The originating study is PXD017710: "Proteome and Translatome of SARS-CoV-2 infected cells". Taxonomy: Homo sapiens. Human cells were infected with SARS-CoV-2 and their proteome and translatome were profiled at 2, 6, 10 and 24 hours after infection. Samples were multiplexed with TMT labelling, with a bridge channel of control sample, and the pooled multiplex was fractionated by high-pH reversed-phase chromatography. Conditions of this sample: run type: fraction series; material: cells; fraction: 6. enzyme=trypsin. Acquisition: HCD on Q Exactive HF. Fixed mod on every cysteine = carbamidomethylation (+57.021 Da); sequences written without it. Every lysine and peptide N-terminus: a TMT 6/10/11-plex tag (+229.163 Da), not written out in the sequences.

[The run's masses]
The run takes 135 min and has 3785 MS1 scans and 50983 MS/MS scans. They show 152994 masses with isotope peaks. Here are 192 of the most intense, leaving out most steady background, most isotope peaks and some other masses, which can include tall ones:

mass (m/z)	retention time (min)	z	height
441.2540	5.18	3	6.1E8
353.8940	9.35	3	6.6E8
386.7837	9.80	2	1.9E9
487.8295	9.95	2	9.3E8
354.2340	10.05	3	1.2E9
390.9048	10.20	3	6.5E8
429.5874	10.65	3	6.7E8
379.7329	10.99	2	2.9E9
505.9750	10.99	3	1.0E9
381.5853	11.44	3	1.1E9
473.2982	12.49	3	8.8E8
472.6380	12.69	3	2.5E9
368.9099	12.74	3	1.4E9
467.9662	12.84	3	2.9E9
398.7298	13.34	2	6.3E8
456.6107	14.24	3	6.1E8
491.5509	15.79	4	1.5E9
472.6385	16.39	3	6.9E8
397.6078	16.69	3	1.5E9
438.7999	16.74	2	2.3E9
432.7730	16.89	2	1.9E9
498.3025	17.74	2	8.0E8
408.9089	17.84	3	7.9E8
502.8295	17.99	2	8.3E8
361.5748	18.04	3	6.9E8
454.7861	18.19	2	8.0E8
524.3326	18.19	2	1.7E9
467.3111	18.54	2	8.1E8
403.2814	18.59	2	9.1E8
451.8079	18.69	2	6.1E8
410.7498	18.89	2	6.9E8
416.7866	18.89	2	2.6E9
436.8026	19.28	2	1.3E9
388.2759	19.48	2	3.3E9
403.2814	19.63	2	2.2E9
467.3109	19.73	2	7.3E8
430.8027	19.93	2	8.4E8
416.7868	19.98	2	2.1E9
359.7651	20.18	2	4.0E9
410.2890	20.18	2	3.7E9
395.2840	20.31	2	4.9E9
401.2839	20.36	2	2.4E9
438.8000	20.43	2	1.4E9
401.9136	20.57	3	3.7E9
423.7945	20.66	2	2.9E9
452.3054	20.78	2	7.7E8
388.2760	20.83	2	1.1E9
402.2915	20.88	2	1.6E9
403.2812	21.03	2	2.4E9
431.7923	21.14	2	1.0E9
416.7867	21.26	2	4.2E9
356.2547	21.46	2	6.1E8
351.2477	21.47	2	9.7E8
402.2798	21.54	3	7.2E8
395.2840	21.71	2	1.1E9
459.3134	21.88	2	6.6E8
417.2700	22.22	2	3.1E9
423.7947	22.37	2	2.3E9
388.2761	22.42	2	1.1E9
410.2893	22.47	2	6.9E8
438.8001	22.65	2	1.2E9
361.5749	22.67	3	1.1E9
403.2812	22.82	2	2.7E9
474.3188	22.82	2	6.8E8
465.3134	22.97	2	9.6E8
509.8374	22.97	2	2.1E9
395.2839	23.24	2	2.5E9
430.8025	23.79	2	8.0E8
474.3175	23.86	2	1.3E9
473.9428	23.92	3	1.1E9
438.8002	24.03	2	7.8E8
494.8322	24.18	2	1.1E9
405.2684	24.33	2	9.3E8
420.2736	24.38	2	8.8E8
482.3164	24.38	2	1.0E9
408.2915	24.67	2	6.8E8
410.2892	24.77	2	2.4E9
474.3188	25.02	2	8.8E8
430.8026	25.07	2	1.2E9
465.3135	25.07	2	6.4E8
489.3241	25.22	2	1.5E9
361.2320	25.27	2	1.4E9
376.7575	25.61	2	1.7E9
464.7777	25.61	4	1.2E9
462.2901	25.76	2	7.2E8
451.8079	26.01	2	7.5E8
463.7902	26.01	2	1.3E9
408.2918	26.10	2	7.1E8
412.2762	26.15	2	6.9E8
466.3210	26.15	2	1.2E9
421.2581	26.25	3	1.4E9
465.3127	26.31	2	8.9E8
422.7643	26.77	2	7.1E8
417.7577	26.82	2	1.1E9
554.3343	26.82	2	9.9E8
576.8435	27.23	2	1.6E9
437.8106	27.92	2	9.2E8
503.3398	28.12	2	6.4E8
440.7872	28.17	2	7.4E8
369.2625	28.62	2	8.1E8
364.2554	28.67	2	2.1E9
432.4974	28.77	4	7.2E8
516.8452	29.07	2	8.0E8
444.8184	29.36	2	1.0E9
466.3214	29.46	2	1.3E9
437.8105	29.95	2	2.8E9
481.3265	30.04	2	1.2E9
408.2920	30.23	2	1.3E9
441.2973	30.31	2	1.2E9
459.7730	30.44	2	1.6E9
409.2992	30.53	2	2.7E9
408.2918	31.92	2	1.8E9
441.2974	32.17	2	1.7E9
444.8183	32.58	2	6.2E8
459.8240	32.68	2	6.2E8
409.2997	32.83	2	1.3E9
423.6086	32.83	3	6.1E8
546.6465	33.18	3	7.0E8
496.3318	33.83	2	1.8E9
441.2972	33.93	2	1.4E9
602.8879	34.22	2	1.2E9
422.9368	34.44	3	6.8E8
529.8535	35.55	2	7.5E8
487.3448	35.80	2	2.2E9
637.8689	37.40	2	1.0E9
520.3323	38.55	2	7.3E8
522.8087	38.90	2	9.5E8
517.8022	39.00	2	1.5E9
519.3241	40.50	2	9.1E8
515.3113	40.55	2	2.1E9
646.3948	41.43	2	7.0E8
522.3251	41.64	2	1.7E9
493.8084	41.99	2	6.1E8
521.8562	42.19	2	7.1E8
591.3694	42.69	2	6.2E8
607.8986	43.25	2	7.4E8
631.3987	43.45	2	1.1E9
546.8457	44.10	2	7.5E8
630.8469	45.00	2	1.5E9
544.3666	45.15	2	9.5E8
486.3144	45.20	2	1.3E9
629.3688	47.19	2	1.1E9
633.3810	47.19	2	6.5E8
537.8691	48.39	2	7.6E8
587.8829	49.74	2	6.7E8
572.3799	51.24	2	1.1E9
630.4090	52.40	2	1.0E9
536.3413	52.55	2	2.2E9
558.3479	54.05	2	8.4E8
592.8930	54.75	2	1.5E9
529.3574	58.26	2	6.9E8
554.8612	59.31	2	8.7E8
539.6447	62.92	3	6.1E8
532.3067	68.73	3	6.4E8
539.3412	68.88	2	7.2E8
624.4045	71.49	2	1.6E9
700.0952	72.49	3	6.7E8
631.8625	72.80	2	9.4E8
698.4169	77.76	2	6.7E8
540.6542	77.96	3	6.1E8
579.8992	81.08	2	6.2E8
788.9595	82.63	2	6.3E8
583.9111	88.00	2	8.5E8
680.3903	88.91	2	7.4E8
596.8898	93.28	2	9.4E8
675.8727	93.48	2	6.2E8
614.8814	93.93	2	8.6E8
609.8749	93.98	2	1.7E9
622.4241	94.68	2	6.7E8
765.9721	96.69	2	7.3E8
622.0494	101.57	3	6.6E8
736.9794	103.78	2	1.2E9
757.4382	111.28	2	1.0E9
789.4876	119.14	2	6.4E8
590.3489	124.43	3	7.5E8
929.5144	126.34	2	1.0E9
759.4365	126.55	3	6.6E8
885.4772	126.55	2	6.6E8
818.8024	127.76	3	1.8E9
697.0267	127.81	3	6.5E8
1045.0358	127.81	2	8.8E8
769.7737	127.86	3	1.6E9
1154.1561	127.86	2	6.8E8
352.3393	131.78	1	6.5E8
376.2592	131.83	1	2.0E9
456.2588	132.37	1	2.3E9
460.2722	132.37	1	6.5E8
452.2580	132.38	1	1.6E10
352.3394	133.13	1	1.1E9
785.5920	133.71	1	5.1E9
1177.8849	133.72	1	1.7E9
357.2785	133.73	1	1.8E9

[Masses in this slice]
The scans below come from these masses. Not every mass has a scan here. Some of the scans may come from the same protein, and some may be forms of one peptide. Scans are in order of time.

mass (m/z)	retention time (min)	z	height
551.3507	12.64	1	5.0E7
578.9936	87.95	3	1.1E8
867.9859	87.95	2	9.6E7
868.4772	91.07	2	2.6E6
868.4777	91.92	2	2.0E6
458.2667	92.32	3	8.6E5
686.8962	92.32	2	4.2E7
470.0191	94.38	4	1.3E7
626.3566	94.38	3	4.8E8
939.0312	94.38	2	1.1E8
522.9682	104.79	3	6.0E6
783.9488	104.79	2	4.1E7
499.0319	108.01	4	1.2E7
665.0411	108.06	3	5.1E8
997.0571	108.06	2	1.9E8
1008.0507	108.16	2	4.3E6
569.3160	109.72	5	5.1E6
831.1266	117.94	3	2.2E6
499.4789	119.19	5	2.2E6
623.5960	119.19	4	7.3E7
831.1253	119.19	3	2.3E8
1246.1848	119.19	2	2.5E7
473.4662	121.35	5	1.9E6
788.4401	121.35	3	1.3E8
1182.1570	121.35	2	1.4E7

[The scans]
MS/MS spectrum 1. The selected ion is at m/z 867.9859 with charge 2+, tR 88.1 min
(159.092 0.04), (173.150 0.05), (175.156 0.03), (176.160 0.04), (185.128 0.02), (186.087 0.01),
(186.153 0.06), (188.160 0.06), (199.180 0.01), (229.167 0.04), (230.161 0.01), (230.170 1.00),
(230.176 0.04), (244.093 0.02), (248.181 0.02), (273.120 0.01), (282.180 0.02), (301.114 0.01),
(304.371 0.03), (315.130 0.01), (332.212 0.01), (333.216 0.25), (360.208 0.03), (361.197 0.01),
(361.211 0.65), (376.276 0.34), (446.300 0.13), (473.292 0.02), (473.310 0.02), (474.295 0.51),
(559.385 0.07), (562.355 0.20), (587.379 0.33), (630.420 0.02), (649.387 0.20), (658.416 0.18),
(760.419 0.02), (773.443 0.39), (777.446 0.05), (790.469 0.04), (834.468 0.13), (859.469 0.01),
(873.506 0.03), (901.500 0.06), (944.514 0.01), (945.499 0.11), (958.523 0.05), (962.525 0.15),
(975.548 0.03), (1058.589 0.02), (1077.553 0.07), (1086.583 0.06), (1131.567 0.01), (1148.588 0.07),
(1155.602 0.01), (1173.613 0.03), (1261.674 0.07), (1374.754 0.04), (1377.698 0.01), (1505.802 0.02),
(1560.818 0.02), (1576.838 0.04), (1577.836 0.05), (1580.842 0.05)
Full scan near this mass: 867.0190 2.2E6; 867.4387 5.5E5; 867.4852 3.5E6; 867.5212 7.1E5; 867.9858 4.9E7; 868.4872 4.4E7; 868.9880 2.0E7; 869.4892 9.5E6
Fragment assignments: imm(W) (159.092), internal LA (185.128), internal QG (186.087), whole tag (230.170), internal DQ (244.093), internal GQS (273.120), internal DQG (301.114), internal ADQ (315.130), a1 (333.216), b1 (361.211), y1 (376.276), a2 (446.300), b2 (474.295), a3 (559.385), y2 (562.355), b3 (587.379), a4 (630.420), y3 (649.387), b4 (658.416), y4-17 (760.419), b5 (773.443), y4 (777.446), y5 (834.468), parent-17(2+) (859.469), a6 (873.506), b6 (901.500), y6-18 (944.514), y6-17 (945.499), b7 (958.523), y6 (962.525), a8 (1058.589), y7 (1077.553), b8 (1086.583), y8-17 (1131.567), y8 (1148.588), b9-18 (1155.602), b9 (1173.613), y9 (1261.674), y10 (1374.754)
Best candidate: MLLADQGQSWK (confident)

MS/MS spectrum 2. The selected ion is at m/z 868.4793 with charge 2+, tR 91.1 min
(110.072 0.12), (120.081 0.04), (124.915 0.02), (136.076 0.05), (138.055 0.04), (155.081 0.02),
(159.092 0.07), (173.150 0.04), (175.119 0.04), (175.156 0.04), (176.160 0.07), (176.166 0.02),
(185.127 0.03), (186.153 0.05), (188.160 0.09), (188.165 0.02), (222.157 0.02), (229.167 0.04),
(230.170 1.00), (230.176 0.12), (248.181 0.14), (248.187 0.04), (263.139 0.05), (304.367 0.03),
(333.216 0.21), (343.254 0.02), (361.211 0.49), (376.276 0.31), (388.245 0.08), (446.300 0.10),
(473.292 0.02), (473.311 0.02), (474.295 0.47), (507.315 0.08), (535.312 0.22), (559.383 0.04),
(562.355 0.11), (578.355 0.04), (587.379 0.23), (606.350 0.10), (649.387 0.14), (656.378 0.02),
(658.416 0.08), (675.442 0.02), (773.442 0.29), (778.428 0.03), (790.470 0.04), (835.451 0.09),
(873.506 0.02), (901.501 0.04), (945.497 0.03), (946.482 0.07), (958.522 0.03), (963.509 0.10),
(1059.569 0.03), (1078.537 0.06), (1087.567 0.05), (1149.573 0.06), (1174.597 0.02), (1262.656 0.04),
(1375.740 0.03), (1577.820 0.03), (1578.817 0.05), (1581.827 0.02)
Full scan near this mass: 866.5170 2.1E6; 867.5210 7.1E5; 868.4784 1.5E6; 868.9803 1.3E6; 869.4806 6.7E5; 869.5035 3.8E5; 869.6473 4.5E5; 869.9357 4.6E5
Against scan 1, this peptide measures about 0.99 Da heavier. The peaks in common include scan 1's b3, b4, b5, b6, b7, y1, y2 and y3. Shifted by that mass: that scan's b8 to 1087.567, b9 to 1174.597, y4 to 778.428, y5 to 835.451, y6 to 963.509.
Fragment assignments: imm(W) (159.092), internal LA (185.127), whole tag (230.170), a1 (333.216), b1 (361.211), y1 (376.276), a2 (446.300), b2 (474.295), a3 (559.383), y2 (562.355), b3 (587.379), y3 (649.387), b4 (658.416), b5 (773.442), y4 (778.428), y5 (835.451), a6 (873.506), b6 (901.501), y6-18 (945.497), y6-17 (946.482), b7 (958.522), y6 (963.509), a8 (1059.569), y7 (1078.537), b8 (1087.567), y8 (1149.573), b9 (1174.597), y9 (1262.656), y10 (1375.740)
Best candidate: MLLADQGQ[+0.9840]SWK (confident)

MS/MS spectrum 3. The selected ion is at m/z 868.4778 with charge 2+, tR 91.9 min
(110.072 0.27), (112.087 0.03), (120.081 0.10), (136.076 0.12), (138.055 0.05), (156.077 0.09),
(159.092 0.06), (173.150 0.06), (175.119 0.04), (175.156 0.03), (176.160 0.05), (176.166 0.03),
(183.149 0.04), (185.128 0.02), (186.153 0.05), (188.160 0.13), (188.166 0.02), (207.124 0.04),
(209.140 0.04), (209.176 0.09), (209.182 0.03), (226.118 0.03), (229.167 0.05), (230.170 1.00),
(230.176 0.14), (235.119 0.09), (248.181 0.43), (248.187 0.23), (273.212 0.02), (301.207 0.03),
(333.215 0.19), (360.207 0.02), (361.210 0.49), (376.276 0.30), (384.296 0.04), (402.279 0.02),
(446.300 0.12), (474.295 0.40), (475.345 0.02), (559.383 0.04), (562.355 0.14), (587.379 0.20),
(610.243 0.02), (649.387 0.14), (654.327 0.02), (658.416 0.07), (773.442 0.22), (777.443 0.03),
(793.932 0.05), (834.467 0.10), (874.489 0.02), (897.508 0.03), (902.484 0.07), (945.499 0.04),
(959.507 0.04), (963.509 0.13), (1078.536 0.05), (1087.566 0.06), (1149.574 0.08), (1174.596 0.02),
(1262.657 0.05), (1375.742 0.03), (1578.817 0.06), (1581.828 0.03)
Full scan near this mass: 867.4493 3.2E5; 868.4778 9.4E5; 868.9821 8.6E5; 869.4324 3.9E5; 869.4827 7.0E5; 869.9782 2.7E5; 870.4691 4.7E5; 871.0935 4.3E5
Same precursor as scan 2. A modification may sit on another residue here, which would move the fragments between the two sites. Recurring here: that scan's y1, y2, y3, y6, y7, y8, y9 and y10.
Fragment assignments: imm(W) (159.092), internal LA (185.128), whole tag (230.170), a1 (333.215), b1 (361.210), y1 (376.276), a2 (446.300), b2 (474.295), a3 (559.383), y2 (562.355), b3 (587.379), y3 (649.387), b4 (658.416), b5 (773.442), y4 (777.443), y5 (834.467), a6 (874.489), b6 (902.484), y6-18 (945.499), b7 (959.507), y6 (963.509), y7 (1078.536), b8 (1087.566), y8 (1149.574), b9 (1174.596), y9 (1262.657), y10 (1375.742)
Best candidate: MLLADQ[+0.9840]GQSWK (confident)

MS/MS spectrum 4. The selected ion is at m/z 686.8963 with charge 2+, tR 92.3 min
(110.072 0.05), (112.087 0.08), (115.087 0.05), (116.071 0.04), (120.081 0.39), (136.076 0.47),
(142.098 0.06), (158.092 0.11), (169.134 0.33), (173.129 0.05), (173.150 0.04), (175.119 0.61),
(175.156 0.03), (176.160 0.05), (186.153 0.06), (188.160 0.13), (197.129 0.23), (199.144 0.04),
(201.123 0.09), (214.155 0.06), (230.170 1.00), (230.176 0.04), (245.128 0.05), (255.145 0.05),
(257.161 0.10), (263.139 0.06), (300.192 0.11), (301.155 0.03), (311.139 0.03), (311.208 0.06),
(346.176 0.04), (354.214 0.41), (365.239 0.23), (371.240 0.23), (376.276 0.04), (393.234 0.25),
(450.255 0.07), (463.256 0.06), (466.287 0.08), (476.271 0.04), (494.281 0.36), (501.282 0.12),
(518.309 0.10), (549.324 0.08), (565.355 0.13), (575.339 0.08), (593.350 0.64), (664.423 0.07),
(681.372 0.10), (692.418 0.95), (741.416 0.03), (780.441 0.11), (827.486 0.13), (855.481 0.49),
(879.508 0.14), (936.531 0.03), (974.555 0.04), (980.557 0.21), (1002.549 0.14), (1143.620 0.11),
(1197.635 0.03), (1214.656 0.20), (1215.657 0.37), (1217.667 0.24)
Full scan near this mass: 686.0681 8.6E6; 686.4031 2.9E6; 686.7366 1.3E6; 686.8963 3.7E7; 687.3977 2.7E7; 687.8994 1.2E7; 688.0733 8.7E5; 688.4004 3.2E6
Fragment assignments: imm(R-17) (112.087), imm(F) (120.081), imm(Y) (136.076), y1-17 (158.092), internal PV-28 (169.134), internal TV-28 (173.129), y1 (175.119), internal PV (197.129), internal VV (199.144), internal TV (201.123), whole tag (230.170), internal FP (245.128), y2-17 (257.161), internal VY (263.139), internal TVV (300.192), internal YF (311.139), y3-17 (354.214), a1 (365.239), y3 (371.240), b1 (393.234), internal TVVY (463.256), a2 (466.287), b2-18 (476.271), b2 (494.281), y4-17 (501.282), y4 (518.309), a3 (565.355), b3-18 (575.339), b3 (593.350), a4 (664.423), y5 (681.372), b4 (692.418), y6 (780.441), a5 (827.486), b5 (855.481), y7 (879.508), a6 (974.555), y8 (980.557), b6 (1002.549)
Best candidate: YTVVYFPVR (confident)

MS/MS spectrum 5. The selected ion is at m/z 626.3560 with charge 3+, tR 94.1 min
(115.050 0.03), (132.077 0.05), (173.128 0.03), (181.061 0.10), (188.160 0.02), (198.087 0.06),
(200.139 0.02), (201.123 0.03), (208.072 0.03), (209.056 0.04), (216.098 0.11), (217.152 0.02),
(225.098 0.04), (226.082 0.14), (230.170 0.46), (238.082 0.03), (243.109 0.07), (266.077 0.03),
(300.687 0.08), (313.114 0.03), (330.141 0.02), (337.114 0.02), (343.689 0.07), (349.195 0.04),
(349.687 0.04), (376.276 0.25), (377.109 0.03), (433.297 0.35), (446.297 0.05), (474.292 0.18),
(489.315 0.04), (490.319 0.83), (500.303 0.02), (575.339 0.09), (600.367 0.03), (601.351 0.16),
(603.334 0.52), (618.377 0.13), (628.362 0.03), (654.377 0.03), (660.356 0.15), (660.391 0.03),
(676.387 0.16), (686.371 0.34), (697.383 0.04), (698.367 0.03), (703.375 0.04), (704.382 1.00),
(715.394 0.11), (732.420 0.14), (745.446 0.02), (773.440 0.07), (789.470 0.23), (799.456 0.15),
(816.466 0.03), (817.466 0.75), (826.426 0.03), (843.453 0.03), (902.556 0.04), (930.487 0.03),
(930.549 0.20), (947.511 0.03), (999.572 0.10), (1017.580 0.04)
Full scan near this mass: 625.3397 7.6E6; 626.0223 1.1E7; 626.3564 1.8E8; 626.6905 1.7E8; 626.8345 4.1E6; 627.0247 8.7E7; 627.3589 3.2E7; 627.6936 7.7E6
Fragment assignments: internal GG (115.050), internal LS-28 (173.128), internal SQ-18 (198.087), internal LS (201.123), internal SQ (216.098), y2(2+) (217.152), whole tag (230.170), internal QN (243.109), internal SQN (330.141), y1 (376.276), y2 (433.297), a2 (446.297), b2 (474.292), y3 (490.319), a3 (575.339), y4-18 (600.367), y4-17 (601.351), b3 (603.334), y4 (618.377), a4 (676.387), b4-18 (686.371), b4 (704.382), y5-17 (715.394), y5 (732.420), a5 (789.470), b5-18 (799.456), b5 (817.466), y6-17 (843.453), a6 (902.556), y7-17 (930.487), b6 (930.549), y7 (947.511), b7-18 (999.572), b7 (1017.580)
Best candidate: PFETLLSQNQGGK (confident)

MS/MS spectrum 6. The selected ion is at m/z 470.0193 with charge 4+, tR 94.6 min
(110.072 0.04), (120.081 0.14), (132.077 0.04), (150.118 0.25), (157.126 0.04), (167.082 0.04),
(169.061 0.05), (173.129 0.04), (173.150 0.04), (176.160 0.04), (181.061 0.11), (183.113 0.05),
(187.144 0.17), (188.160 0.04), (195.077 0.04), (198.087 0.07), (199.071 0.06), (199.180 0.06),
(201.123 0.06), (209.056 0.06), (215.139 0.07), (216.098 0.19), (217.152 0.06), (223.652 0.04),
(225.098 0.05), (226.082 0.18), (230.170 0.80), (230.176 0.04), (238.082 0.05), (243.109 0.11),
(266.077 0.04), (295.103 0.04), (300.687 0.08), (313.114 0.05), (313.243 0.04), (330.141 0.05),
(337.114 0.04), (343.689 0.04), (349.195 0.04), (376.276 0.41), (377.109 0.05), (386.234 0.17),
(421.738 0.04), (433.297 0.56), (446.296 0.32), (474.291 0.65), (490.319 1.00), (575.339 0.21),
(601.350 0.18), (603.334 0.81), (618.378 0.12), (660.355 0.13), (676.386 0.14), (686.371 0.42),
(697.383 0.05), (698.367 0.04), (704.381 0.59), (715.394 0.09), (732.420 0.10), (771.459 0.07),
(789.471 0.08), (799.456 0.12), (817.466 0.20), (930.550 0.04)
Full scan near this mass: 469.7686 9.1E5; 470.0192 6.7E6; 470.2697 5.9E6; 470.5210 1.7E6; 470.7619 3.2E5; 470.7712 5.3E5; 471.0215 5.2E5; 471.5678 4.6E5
Same neutral mass as scan 5, at another charge. Recurring here: that scan's b5, b6, y1, y2, y2(2+), y3, y4 and y5.
Fragment assignments: imm(F) (120.081), internal LS-28 (173.129), internal LS-18 (183.113), internal TL-28 (187.144), internal SQ-18 (198.087), internal LS (201.123), internal TL (215.139), internal SQ (216.098), y2(2+) (217.152), whole tag (230.170), internal QN (243.109), internal SQN (330.141), y1 (376.276), y2 (433.297), a2 (446.296), b2 (474.291), y3 (490.319), a3 (575.339), y4-17 (601.350), b3 (603.334), y4 (618.378), a4 (676.386), b4-18 (686.371), b4 (704.381), y5-17 (715.394), y5 (732.420), a5 (789.471), b5-18 (799.456), b5 (817.466), b6 (930.550)
Best candidate: PFETLLSQNQGGK (confident)

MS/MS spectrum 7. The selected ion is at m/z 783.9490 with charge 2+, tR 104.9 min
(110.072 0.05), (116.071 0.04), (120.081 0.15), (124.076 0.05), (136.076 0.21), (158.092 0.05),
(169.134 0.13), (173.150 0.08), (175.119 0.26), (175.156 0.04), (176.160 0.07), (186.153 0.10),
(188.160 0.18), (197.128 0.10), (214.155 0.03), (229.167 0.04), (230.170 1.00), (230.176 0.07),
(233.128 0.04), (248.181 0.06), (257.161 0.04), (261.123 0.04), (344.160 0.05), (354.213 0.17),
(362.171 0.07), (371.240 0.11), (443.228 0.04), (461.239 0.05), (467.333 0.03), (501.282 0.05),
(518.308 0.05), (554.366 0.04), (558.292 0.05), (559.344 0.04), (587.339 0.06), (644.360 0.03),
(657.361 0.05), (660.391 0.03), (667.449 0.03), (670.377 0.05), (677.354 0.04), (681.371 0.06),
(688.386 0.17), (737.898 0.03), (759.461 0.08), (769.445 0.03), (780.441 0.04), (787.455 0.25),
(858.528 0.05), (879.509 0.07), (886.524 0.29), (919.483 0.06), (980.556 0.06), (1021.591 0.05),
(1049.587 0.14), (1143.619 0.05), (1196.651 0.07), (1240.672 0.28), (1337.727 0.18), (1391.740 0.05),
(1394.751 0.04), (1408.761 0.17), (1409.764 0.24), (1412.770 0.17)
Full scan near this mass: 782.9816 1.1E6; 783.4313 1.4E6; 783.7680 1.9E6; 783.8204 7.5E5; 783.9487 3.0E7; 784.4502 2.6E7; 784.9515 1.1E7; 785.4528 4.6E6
Relative to scan 4, the neutral mass is about 194.11 Da heavier. Recurring here: that scan's y1, y3, y4, y5, y6, y7 and y8. Shifted by that mass: scan 4's b1 to 587.339 (b3 here), b2 to 688.386 (b4 here), b3 to 787.455 (b5 here), b4 to 886.524 (b6 here), b5 to 1049.587 (b7 here).
Fragment assignments: imm(F) (120.081), imm(Y) (136.076), y1-17 (158.092), internal PV-28 (169.134), y1 (175.119), internal PV (197.128), whole tag (230.170), internal PY-28 (233.128), y2-17 (257.161), internal PY (261.123), internal PYT-18 (344.160), y3-17 (354.213), internal PYT (362.171), y3 (371.240), internal PYTV (461.239), y4-17 (501.282), y4 (518.308), a3 (559.344), b3 (587.339), a4 (660.391), b4-18 (670.377), y5 (681.371), b4 (688.386), a5 (759.461), b5-18 (769.445), y6 (780.441), b5 (787.455), a6 (858.528), y7 (879.509), b6 (886.524), y8 (980.556), a7 (1021.591), b7 (1049.587), y9 (1143.619), b8 (1196.651), y10 (1240.672)
Best candidate: PPYTVVYFPVR (confident)

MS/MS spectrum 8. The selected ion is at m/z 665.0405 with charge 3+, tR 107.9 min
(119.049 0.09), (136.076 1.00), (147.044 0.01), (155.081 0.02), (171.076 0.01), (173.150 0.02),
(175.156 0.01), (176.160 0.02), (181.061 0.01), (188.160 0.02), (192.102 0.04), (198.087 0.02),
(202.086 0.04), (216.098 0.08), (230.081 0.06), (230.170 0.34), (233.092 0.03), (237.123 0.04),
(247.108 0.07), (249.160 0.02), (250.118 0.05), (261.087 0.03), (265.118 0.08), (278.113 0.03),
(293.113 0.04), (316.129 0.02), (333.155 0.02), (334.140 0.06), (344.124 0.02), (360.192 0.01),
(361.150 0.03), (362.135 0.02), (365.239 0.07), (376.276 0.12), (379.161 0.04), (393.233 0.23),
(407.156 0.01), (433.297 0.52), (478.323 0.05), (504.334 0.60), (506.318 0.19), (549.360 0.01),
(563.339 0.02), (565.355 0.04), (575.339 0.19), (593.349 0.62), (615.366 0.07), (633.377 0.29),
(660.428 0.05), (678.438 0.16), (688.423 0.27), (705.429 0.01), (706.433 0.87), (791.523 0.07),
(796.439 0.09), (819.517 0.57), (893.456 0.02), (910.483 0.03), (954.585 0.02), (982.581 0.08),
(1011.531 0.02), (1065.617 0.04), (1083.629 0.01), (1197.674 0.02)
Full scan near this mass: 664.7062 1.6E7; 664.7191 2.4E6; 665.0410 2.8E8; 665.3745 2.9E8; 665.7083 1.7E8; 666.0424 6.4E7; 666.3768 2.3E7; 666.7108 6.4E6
Fragment assignments: imm(Y) (136.076), internal TN-18 (198.087), internal TN (216.098), whole tag (230.170), internal YT-28 (237.123), internal YT-18 (247.108), internal NY-28 (250.118), internal YT (265.118), internal NY (278.113), internal YE (293.113), internal YTN-18 (361.150), a1 (365.239), y1 (376.276), internal YTN (379.161), b1 (393.233), internal NYE (407.156), y2 (433.297), a2 (478.323), y3 (504.334), b2 (506.318), a3 (565.355), b3-18 (575.339), b3 (593.349), y4-18 (615.366), y4 (633.377), a4 (678.438), b4-18 (688.423), b4 (706.433), a5 (791.523), y5 (796.439), b5 (819.517), y6-17 (893.456), y6 (910.483), a6 (954.585), b6 (982.581), y7 (1011.531), b7-18 (1065.617), b7 (1083.629), b8 (1197.674)
Best candidate: YISLIYTNYEAGK (confident)

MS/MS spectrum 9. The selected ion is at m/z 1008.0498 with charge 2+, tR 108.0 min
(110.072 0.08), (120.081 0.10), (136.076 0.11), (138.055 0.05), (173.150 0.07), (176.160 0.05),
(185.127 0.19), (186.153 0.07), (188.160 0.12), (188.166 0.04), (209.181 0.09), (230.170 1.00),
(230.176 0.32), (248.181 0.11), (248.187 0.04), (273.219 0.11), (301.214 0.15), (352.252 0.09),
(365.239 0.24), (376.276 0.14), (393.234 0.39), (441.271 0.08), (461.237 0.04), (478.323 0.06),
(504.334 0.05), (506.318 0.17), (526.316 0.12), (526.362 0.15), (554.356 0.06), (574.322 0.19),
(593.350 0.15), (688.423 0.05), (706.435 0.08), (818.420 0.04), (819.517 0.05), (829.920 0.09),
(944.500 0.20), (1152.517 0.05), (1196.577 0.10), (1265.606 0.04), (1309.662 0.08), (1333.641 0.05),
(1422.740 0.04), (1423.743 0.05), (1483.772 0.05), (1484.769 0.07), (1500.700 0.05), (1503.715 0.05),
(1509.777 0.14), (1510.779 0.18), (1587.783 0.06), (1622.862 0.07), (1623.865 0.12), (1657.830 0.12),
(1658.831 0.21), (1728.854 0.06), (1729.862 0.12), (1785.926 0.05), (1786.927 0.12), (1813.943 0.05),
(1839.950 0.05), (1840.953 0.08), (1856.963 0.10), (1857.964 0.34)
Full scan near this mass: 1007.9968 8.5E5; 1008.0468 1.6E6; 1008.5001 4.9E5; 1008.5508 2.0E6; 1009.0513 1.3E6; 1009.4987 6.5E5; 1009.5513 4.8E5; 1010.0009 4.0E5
Relative to scan 8, this peptide measures about 21.99 Da heavier. Recurring here: scan 8's b1, b2, b3, b4, b5, y1 and y3. Shifted by that mass: scan 8's y5 to 818.420.
Fragment assignments: imm(Y) (136.076), whole tag (230.170), a1 (365.239), y1 (376.276), b1 (393.234), a2 (478.323), y3 (504.334), b2 (506.318), b3 (593.350), b4-18 (688.423), b4 (706.435), y5 (818.420), b5 (819.517), y8 (1196.577), y9 (1309.662), y10 (1422.740), y10+i (1423.743), y11 (1509.777), y11+i (1510.779), y12 (1622.862), y12+i (1623.865)
Best candidate: YISLIYTNYEAGK with a sodium ion in place of a proton (+21.982 Da); the site is not settled (fairly confident)

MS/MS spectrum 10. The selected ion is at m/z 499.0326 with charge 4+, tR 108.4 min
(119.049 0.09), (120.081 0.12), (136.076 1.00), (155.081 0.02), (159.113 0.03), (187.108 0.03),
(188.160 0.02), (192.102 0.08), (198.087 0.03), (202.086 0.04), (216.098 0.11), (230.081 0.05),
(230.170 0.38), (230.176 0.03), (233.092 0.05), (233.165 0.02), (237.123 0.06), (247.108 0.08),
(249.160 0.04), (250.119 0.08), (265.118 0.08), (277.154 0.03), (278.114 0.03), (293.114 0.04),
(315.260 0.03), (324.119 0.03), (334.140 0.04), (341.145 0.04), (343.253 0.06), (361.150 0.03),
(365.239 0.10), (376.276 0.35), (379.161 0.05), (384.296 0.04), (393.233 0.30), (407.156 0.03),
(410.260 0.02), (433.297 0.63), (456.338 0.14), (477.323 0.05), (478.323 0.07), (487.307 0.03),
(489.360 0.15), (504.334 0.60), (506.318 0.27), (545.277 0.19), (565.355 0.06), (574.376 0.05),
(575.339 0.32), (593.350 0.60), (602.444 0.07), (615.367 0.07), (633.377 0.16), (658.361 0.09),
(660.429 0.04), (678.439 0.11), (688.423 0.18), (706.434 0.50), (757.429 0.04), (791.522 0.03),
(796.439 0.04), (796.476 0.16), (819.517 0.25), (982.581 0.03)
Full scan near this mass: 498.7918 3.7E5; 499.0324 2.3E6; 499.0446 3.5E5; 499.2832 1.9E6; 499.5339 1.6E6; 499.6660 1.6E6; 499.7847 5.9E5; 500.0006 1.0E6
Same neutral mass as scan 8, in a different charge state and at about the same time. The peaks in common include scan 8's b4, b5, b6, y1, y2, y3, y4 and y5.
Fragment assignments: imm(Y) (136.076), internal TN-18 (198.087), internal TN (216.098), whole tag (230.170), internal YT-28 (237.123), internal YT-18 (247.108), internal IY-28 (249.160), internal NY-28 (250.119), internal YT (265.118), internal IY (277.154), internal NY (278.114), internal YE (293.114), internal YTN-18 (361.150), a1 (365.239), y1 (376.276), internal YTN (379.161), b1 (393.233), internal NYE (407.156), y2 (433.297), a2 (478.323), y3-17 (487.307), y3 (504.334), b2 (506.318), a3 (565.355), b3-18 (575.339), b3 (593.350), y4-18 (615.367), y4 (633.377), a4 (678.439), b4-18 (688.423), b4 (706.434), a5 (791.522), y5 (796.439), b5 (819.517), b6 (982.581)
Best candidate: YISLIYTNYEAGK (confident)

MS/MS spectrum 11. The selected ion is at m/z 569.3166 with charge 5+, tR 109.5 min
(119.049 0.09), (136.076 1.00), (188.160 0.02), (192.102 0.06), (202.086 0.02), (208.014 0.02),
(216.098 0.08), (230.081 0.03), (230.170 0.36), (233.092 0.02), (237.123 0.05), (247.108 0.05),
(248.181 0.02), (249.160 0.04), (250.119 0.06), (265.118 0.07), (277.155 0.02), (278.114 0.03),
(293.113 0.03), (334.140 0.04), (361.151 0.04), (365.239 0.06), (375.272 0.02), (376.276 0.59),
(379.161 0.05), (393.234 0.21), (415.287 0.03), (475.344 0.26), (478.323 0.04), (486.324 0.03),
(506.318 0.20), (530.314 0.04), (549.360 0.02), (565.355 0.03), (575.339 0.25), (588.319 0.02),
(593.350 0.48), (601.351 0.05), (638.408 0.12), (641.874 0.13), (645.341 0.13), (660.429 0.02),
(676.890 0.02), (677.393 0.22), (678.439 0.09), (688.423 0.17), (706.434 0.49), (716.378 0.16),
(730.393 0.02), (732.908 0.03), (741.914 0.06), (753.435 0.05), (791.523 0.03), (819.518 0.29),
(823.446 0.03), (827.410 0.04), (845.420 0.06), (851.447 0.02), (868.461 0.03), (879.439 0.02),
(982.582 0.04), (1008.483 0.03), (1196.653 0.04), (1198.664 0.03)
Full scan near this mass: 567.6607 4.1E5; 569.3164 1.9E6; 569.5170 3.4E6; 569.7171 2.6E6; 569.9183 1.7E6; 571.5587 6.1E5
Compared with scan 10, the neutral mass is about 849.45 Da heavier. Shared peaks include scan 10's b1, b2, b3, b4, b5, b6 and y1.
Fragment assignments: imm(Y) (136.076), internal TN (216.098), whole tag (230.170), internal YT-28 (237.123), internal YT-18 (247.108), internal IY-28 (249.160), internal NY-28 (250.119), internal YT (265.118), internal IY (277.155), internal NY (278.114), internal YE (293.113), internal YTN-18 (361.151), a1 (365.239), y1 (376.276), internal YTN (379.161), b1 (393.234), internal GK (415.287), y2 (475.344), a2 (478.323), internal AGK (486.324), b2 (506.318), internal GKD (530.314), a3 (565.355), b3-18 (575.339), internal KDD (588.319), b3 (593.350), internal AGKD (601.351), y3 (638.408), y7(2+) (641.874), internal GKDD (645.341), y8(2+) (677.393), a4 (678.439), b4-18 (688.423), b4 (706.434), y9-18(2+) (732.908), y9(2+) (741.914), y4 (753.435), a5 (791.523), b5 (819.518), y10(2+) (823.446), y5 (868.461), b6 (982.582)
Best candidate: YISLIYTNYEAGKDDYVK (confident)

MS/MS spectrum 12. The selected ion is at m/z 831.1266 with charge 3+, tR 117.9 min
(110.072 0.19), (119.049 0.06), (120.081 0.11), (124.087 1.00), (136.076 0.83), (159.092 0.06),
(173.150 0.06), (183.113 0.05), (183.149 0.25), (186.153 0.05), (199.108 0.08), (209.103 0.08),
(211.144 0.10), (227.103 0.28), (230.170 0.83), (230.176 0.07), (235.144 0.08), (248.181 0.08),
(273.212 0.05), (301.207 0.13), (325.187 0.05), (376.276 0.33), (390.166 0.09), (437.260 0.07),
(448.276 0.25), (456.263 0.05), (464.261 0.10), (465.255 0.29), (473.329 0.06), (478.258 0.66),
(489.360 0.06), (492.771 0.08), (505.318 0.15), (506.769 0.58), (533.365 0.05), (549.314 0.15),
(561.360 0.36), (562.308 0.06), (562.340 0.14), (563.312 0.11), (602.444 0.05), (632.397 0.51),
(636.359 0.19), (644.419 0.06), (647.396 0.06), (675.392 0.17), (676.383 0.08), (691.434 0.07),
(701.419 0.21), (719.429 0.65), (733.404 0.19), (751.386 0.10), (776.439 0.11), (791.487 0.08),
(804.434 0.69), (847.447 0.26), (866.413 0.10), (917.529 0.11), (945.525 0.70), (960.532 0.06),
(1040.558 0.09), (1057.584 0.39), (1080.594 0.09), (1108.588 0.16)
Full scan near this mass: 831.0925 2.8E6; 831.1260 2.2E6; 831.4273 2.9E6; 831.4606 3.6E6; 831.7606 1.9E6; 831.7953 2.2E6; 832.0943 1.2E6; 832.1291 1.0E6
Fragment assignments: imm(F) (120.081), imm(Y) (136.076), internal LP-28 (183.149), internal PE-28 (199.108), internal LP (211.144), internal PE (227.103), whole tag (230.170), a1 (273.212), b1 (301.207), internal NLP (325.187), internal PEY (390.166), b2 (448.276), y2 (505.318), a3 (533.365), b3 (561.360), y3 (562.340), b4 (632.397), y4 (676.383), a5 (691.434), b5-18 (701.419), b5 (719.429), y5 (733.404), y6 (847.447), a7 (917.529), b7 (945.525), y7 (960.532), y8-17 (1040.558), y8 (1057.584), a8 (1080.594), b8 (1108.588)
Best candidate: AFLASPEYVNLPINGNGKQ[+0.9840] (confident)

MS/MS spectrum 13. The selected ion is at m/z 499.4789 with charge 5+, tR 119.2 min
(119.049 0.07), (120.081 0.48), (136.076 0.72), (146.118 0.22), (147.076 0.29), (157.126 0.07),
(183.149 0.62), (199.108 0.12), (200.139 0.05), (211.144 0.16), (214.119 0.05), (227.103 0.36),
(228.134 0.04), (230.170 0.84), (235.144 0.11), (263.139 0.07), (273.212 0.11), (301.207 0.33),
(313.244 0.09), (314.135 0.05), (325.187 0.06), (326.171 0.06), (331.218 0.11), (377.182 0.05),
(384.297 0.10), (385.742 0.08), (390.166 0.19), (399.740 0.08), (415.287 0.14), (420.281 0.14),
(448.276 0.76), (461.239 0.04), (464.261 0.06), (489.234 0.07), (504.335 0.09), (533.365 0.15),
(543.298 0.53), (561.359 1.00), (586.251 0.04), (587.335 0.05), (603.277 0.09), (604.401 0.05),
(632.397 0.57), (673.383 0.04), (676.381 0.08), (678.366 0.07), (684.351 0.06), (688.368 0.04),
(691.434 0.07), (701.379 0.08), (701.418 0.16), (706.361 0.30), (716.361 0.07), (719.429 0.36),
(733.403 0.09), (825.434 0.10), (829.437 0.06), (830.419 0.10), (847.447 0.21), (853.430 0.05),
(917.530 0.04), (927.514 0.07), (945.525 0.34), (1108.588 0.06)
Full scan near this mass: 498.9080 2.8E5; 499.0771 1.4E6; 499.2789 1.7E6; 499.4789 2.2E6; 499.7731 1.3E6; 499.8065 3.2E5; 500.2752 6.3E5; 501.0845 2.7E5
Fragment assignments: imm(F) (120.081), imm(Y) (136.076), y1 (147.076), internal LP-28 (183.149), internal PE-28 (199.108), internal NL-28 (200.139), internal LP (211.144), internal VN (214.119), internal PE (227.103), internal NL (228.134), whole tag (230.170), internal YV-28 (235.144), internal YV (263.139), a1 (273.212), b1 (301.207), internal SPE (314.135), internal NLP (325.187), internal YVN (377.182), internal PEY (390.166), internal GK (415.287), a2 (420.281), b2 (448.276), internal PEYV (489.234), y2 (504.335), a3 (533.365), b3 (561.359), internal GN[+0.9840]GK (587.335), internal PEYVN (603.277), a4 (604.401), b4 (632.397), y4 (676.381), a5 (691.434), b5-18 (701.418), internal PEYVNL (716.361), b5 (719.429), y5 (733.403), y13-18(2+) (829.437), y6-17 (830.419), y6 (847.447), a7 (917.530), b7-18 (927.514), b7 (945.525), b8 (1108.588)
Best candidate: AFLASPEYVNLPINGN[+0.9840]GKQ with an M+2 precursor (fairly confident)

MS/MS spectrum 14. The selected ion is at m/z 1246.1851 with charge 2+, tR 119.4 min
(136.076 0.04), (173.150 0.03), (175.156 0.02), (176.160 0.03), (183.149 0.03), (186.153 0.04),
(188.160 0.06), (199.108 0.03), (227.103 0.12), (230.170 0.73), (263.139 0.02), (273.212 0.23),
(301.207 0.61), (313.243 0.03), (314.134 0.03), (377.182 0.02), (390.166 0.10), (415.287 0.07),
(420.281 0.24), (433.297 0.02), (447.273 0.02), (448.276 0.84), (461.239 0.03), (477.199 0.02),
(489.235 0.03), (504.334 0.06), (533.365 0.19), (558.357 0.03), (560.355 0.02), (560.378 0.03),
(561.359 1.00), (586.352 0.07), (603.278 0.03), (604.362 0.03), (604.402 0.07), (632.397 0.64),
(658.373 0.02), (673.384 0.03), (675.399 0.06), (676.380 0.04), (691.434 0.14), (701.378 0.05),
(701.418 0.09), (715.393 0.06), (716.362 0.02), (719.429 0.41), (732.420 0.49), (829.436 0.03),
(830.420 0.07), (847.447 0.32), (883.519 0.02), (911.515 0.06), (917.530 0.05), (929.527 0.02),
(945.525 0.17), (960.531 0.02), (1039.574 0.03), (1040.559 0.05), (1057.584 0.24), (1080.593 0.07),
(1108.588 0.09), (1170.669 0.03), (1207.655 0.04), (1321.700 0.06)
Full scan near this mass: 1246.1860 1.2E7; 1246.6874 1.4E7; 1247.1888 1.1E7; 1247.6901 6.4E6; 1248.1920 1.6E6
The same neutral mass as scan 12, in a different charge state, but 2 min later. A modification may sit on another residue here, which would move the fragments between the two sites. The peaks in common include scan 12's b3, b4, b5, b7, b8, y6, y7 and y8.
Fragment assignments: imm(Y) (136.076), internal PE-28 (199.108), internal PE (227.103), whole tag (230.170), internal YV (263.139), a1 (273.212), b1 (301.207), internal SPE (314.134), internal YVN (377.182), internal PEY (390.166), internal GK (415.287), a2 (420.281), b2 (448.276), internal SPEY (477.199), internal PEYV (489.235), y2 (504.334), a3 (533.365), b3 (561.359), internal GNGK (586.352), internal PEYVN (603.278), a4 (604.402), b4 (632.397), y4-17 (658.373), y4 (675.399), a5 (691.434), b5-18 (701.418), y5-17 (715.393), internal PEYVNL (716.362), b5 (719.429), y5 (732.420), y13-18(2+) (829.436), y6-17 (830.420), y6 (847.447), a7 (917.530), b7 (945.525), y7 (960.531), y8-17 (1040.559), y8 (1057.584), a8 (1080.593), b8 (1108.588), y9 (1170.669), b9 (1207.655), b10 (1321.700)
Best candidate: AFLASPEYVNLPIN[+0.9840]GNGKQ (fairly confident)

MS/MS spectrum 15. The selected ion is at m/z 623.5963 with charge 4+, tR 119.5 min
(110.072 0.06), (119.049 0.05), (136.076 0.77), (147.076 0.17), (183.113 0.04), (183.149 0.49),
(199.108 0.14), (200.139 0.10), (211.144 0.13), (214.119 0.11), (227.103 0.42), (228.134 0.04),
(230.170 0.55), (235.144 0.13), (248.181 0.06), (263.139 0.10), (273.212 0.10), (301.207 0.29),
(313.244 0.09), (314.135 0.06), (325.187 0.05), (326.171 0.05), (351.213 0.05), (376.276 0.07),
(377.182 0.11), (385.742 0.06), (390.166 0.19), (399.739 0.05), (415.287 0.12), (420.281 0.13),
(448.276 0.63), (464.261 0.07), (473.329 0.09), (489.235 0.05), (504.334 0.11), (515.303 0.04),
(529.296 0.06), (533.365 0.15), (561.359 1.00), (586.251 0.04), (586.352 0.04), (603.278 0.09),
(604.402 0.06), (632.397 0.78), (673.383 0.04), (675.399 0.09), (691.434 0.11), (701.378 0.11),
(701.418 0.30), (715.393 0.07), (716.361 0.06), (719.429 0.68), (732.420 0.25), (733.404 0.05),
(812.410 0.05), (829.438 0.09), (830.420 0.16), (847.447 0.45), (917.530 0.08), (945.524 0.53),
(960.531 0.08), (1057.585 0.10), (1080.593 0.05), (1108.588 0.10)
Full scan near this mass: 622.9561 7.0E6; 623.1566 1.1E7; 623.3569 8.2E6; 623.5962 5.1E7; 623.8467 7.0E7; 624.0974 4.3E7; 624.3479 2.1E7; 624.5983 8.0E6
The same neutral mass as scan 14, in a different charge state and at about the same time. The peaks in common include that scan's b7, b8, y2, y4, y5, y6, y7 and y8.
Fragment assignments: imm(Y) (136.076), y1 (147.076), internal LP-28 (183.149), internal PE-28 (199.108), internal NL-28 (200.139), internal LP (211.144), internal VN (214.119), internal PE (227.103), internal NL (228.134), whole tag (230.170), internal YV-28 (235.144), internal YV (263.139), a1 (273.212), b1 (301.207), internal SPE (314.135), internal NLP (325.187), internal PIN[+0.9840] (326.171), internal YVN (377.182), internal PEY (390.166), internal GK (415.287), a2 (420.281), b2 (448.276), internal PEYV (489.235), y2 (504.334), y8(2+) (529.296), a3 (533.365), b3 (561.359), internal GNGK (586.352), internal PEYVN (603.278), a4 (604.402), b4 (632.397), y4 (675.399), a5 (691.434), b5-18 (701.418), y5-17 (715.393), internal PEYVNL (716.361), b5 (719.429), y5 (732.420), y13-18(2+) (829.438), y6-17 (830.420), y6 (847.447), a7 (917.530), b7 (945.524), y7 (960.531), y8 (1057.585), a8 (1080.593), b8 (1108.588)
Best candidate: AFLASPEYVNLPIN[+0.9840]GNGKQ (fairly confident)

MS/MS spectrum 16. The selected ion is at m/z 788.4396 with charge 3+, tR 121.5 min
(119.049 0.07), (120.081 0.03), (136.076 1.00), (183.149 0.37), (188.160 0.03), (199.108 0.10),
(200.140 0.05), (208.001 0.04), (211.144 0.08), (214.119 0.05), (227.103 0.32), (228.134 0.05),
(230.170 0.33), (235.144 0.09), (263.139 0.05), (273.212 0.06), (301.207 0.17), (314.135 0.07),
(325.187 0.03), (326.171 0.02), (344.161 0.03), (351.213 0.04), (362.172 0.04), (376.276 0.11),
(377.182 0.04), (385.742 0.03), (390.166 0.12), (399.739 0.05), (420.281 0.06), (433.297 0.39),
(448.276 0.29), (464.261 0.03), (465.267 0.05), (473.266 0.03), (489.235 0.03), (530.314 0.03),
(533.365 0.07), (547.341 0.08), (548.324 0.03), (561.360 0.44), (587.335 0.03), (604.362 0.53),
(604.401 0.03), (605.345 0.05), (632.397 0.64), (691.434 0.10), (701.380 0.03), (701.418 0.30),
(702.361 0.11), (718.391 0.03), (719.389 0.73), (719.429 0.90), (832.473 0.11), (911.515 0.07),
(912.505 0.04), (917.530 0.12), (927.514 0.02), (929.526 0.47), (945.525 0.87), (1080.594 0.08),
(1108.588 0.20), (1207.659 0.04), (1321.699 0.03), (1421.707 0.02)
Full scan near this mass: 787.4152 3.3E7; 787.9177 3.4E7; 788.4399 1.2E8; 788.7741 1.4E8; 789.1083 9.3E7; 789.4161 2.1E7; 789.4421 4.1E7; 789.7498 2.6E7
Compared with scan 14, the neutral mass is about 128.06 Da lighter. Recurring here: that scan's b2, b3, b4, b5, b7, b8, b9 and b10. Moved by the same mass: that scan's y2 to 376.276 (y1 here), y4 to 547.341 (y3 here), y5 to 604.362 (y4 here), y6 to 719.389 (y5 here), y7 to 832.473 (y6 here).
Fragment assignments: imm(F) (120.081), imm(Y) (136.076), internal LP-28 (183.149), internal PE-28 (199.108), internal NL-28 (200.140), internal LP (211.144), internal VN (214.119), internal PE (227.103), internal NL (228.134), whole tag (230.170), internal YV-28 (235.144), internal YV (263.139), a1 (273.212), b1 (301.207), internal SPE (314.135), internal NLP (325.187), internal PIN[+0.9840] (326.171), y1 (376.276), internal YVN (377.182), internal PEY (390.166), a2 (420.281), y2 (433.297), b2 (448.276), y7(2+) (465.267), internal PEYV (489.235), y3-17 (530.314), a3 (533.365), y3 (547.341), b3 (561.360), y4-17 (587.335), y4 (604.362), a4 (604.401), b4 (632.397), a5 (691.434), y11-17(2+) (701.380), b5-18 (701.418), y5-17 (702.361), y5 (719.389), b5 (719.429), y6 (832.473), y7-17 (912.505), a7 (917.530), b7-18 (927.514), y7 (929.526), b7 (945.525), a8 (1080.594), b8 (1108.588), b9 (1207.659), b10 (1321.699)
Best candidate: AFLASPEYVNLPIN[+0.9840]GNGK (fairly confident); else AFLASPEYVNLPINGN[+0.9840]GK (doubtful)
Too few site-determining ions to place the modification firmly.

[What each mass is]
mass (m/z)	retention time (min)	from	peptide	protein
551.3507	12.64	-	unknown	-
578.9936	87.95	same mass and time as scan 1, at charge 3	MLLADQGQSWK	GSTP1
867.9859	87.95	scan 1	MLLADQGQSWK	GSTP1
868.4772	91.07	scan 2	MLLADQGQ[+0.9840]SWK	GSTP1
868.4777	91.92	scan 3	MLLADQ[+0.9840]GQSWK	GSTP1
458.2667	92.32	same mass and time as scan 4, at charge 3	YTVVYFPVR	GSTP1
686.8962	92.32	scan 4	YTVVYFPVR	GSTP1
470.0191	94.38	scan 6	PFETLLSQNQGGK	GSTP1
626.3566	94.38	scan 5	PFETLLSQNQGGK	GSTP1
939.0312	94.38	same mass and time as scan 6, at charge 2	PFETLLSQNQGGK	GSTP1
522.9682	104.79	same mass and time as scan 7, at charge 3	PPYTVVYFPVR	GSTP1
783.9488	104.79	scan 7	PPYTVVYFPVR	GSTP1
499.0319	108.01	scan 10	YISLIYTNYEAGK	GSTP1
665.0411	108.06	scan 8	YISLIYTNYEAGK	GSTP1
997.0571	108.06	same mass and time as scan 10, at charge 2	YISLIYTNYEAGK	GSTP1
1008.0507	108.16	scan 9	YISLIYTNYEAGK with a sodium ion in place of a proton (+21.982 Da); the site is not settled	GSTP1
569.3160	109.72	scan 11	YISLIYTNYEAGKDDYVK	GSTP1
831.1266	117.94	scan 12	AFLASPEYVNLPINGNGKQ[+0.9840]	GSTP1
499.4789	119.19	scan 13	AFLASPEYVNLPINGN[+0.9840]GKQ with an M+2 precursor	GSTP1
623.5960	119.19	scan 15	AFLASPEYVNLPIN[+0.9840]GNGKQ	GSTP1
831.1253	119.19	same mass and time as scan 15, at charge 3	AFLASPEYVNLPIN[+0.9840]GNGKQ	GSTP1
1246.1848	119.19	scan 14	AFLASPEYVNLPIN[+0.9840]GNGKQ	GSTP1
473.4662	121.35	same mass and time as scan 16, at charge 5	AFLASPEYVNLPIN[+0.9840]GNGK (site uncertain)	GSTP1
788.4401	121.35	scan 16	AFLASPEYVNLPIN[+0.9840]GNGK (site uncertain)	GSTP1
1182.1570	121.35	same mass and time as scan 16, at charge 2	AFLASPEYVNLPIN[+0.9840]GNGK (site uncertain)	GSTP1

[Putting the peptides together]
- Scans 1, 2, 3, 4, 5, 6, 7, 8, 9, 10, 11, 12, 13, 14, 15 and 16: 8 peptides of Glutathione S-transferase P (GSTP1, P09211). These scans cover residues 2-12, 20-30, 104-121, 129-141 and 192-210 of its 210 residues.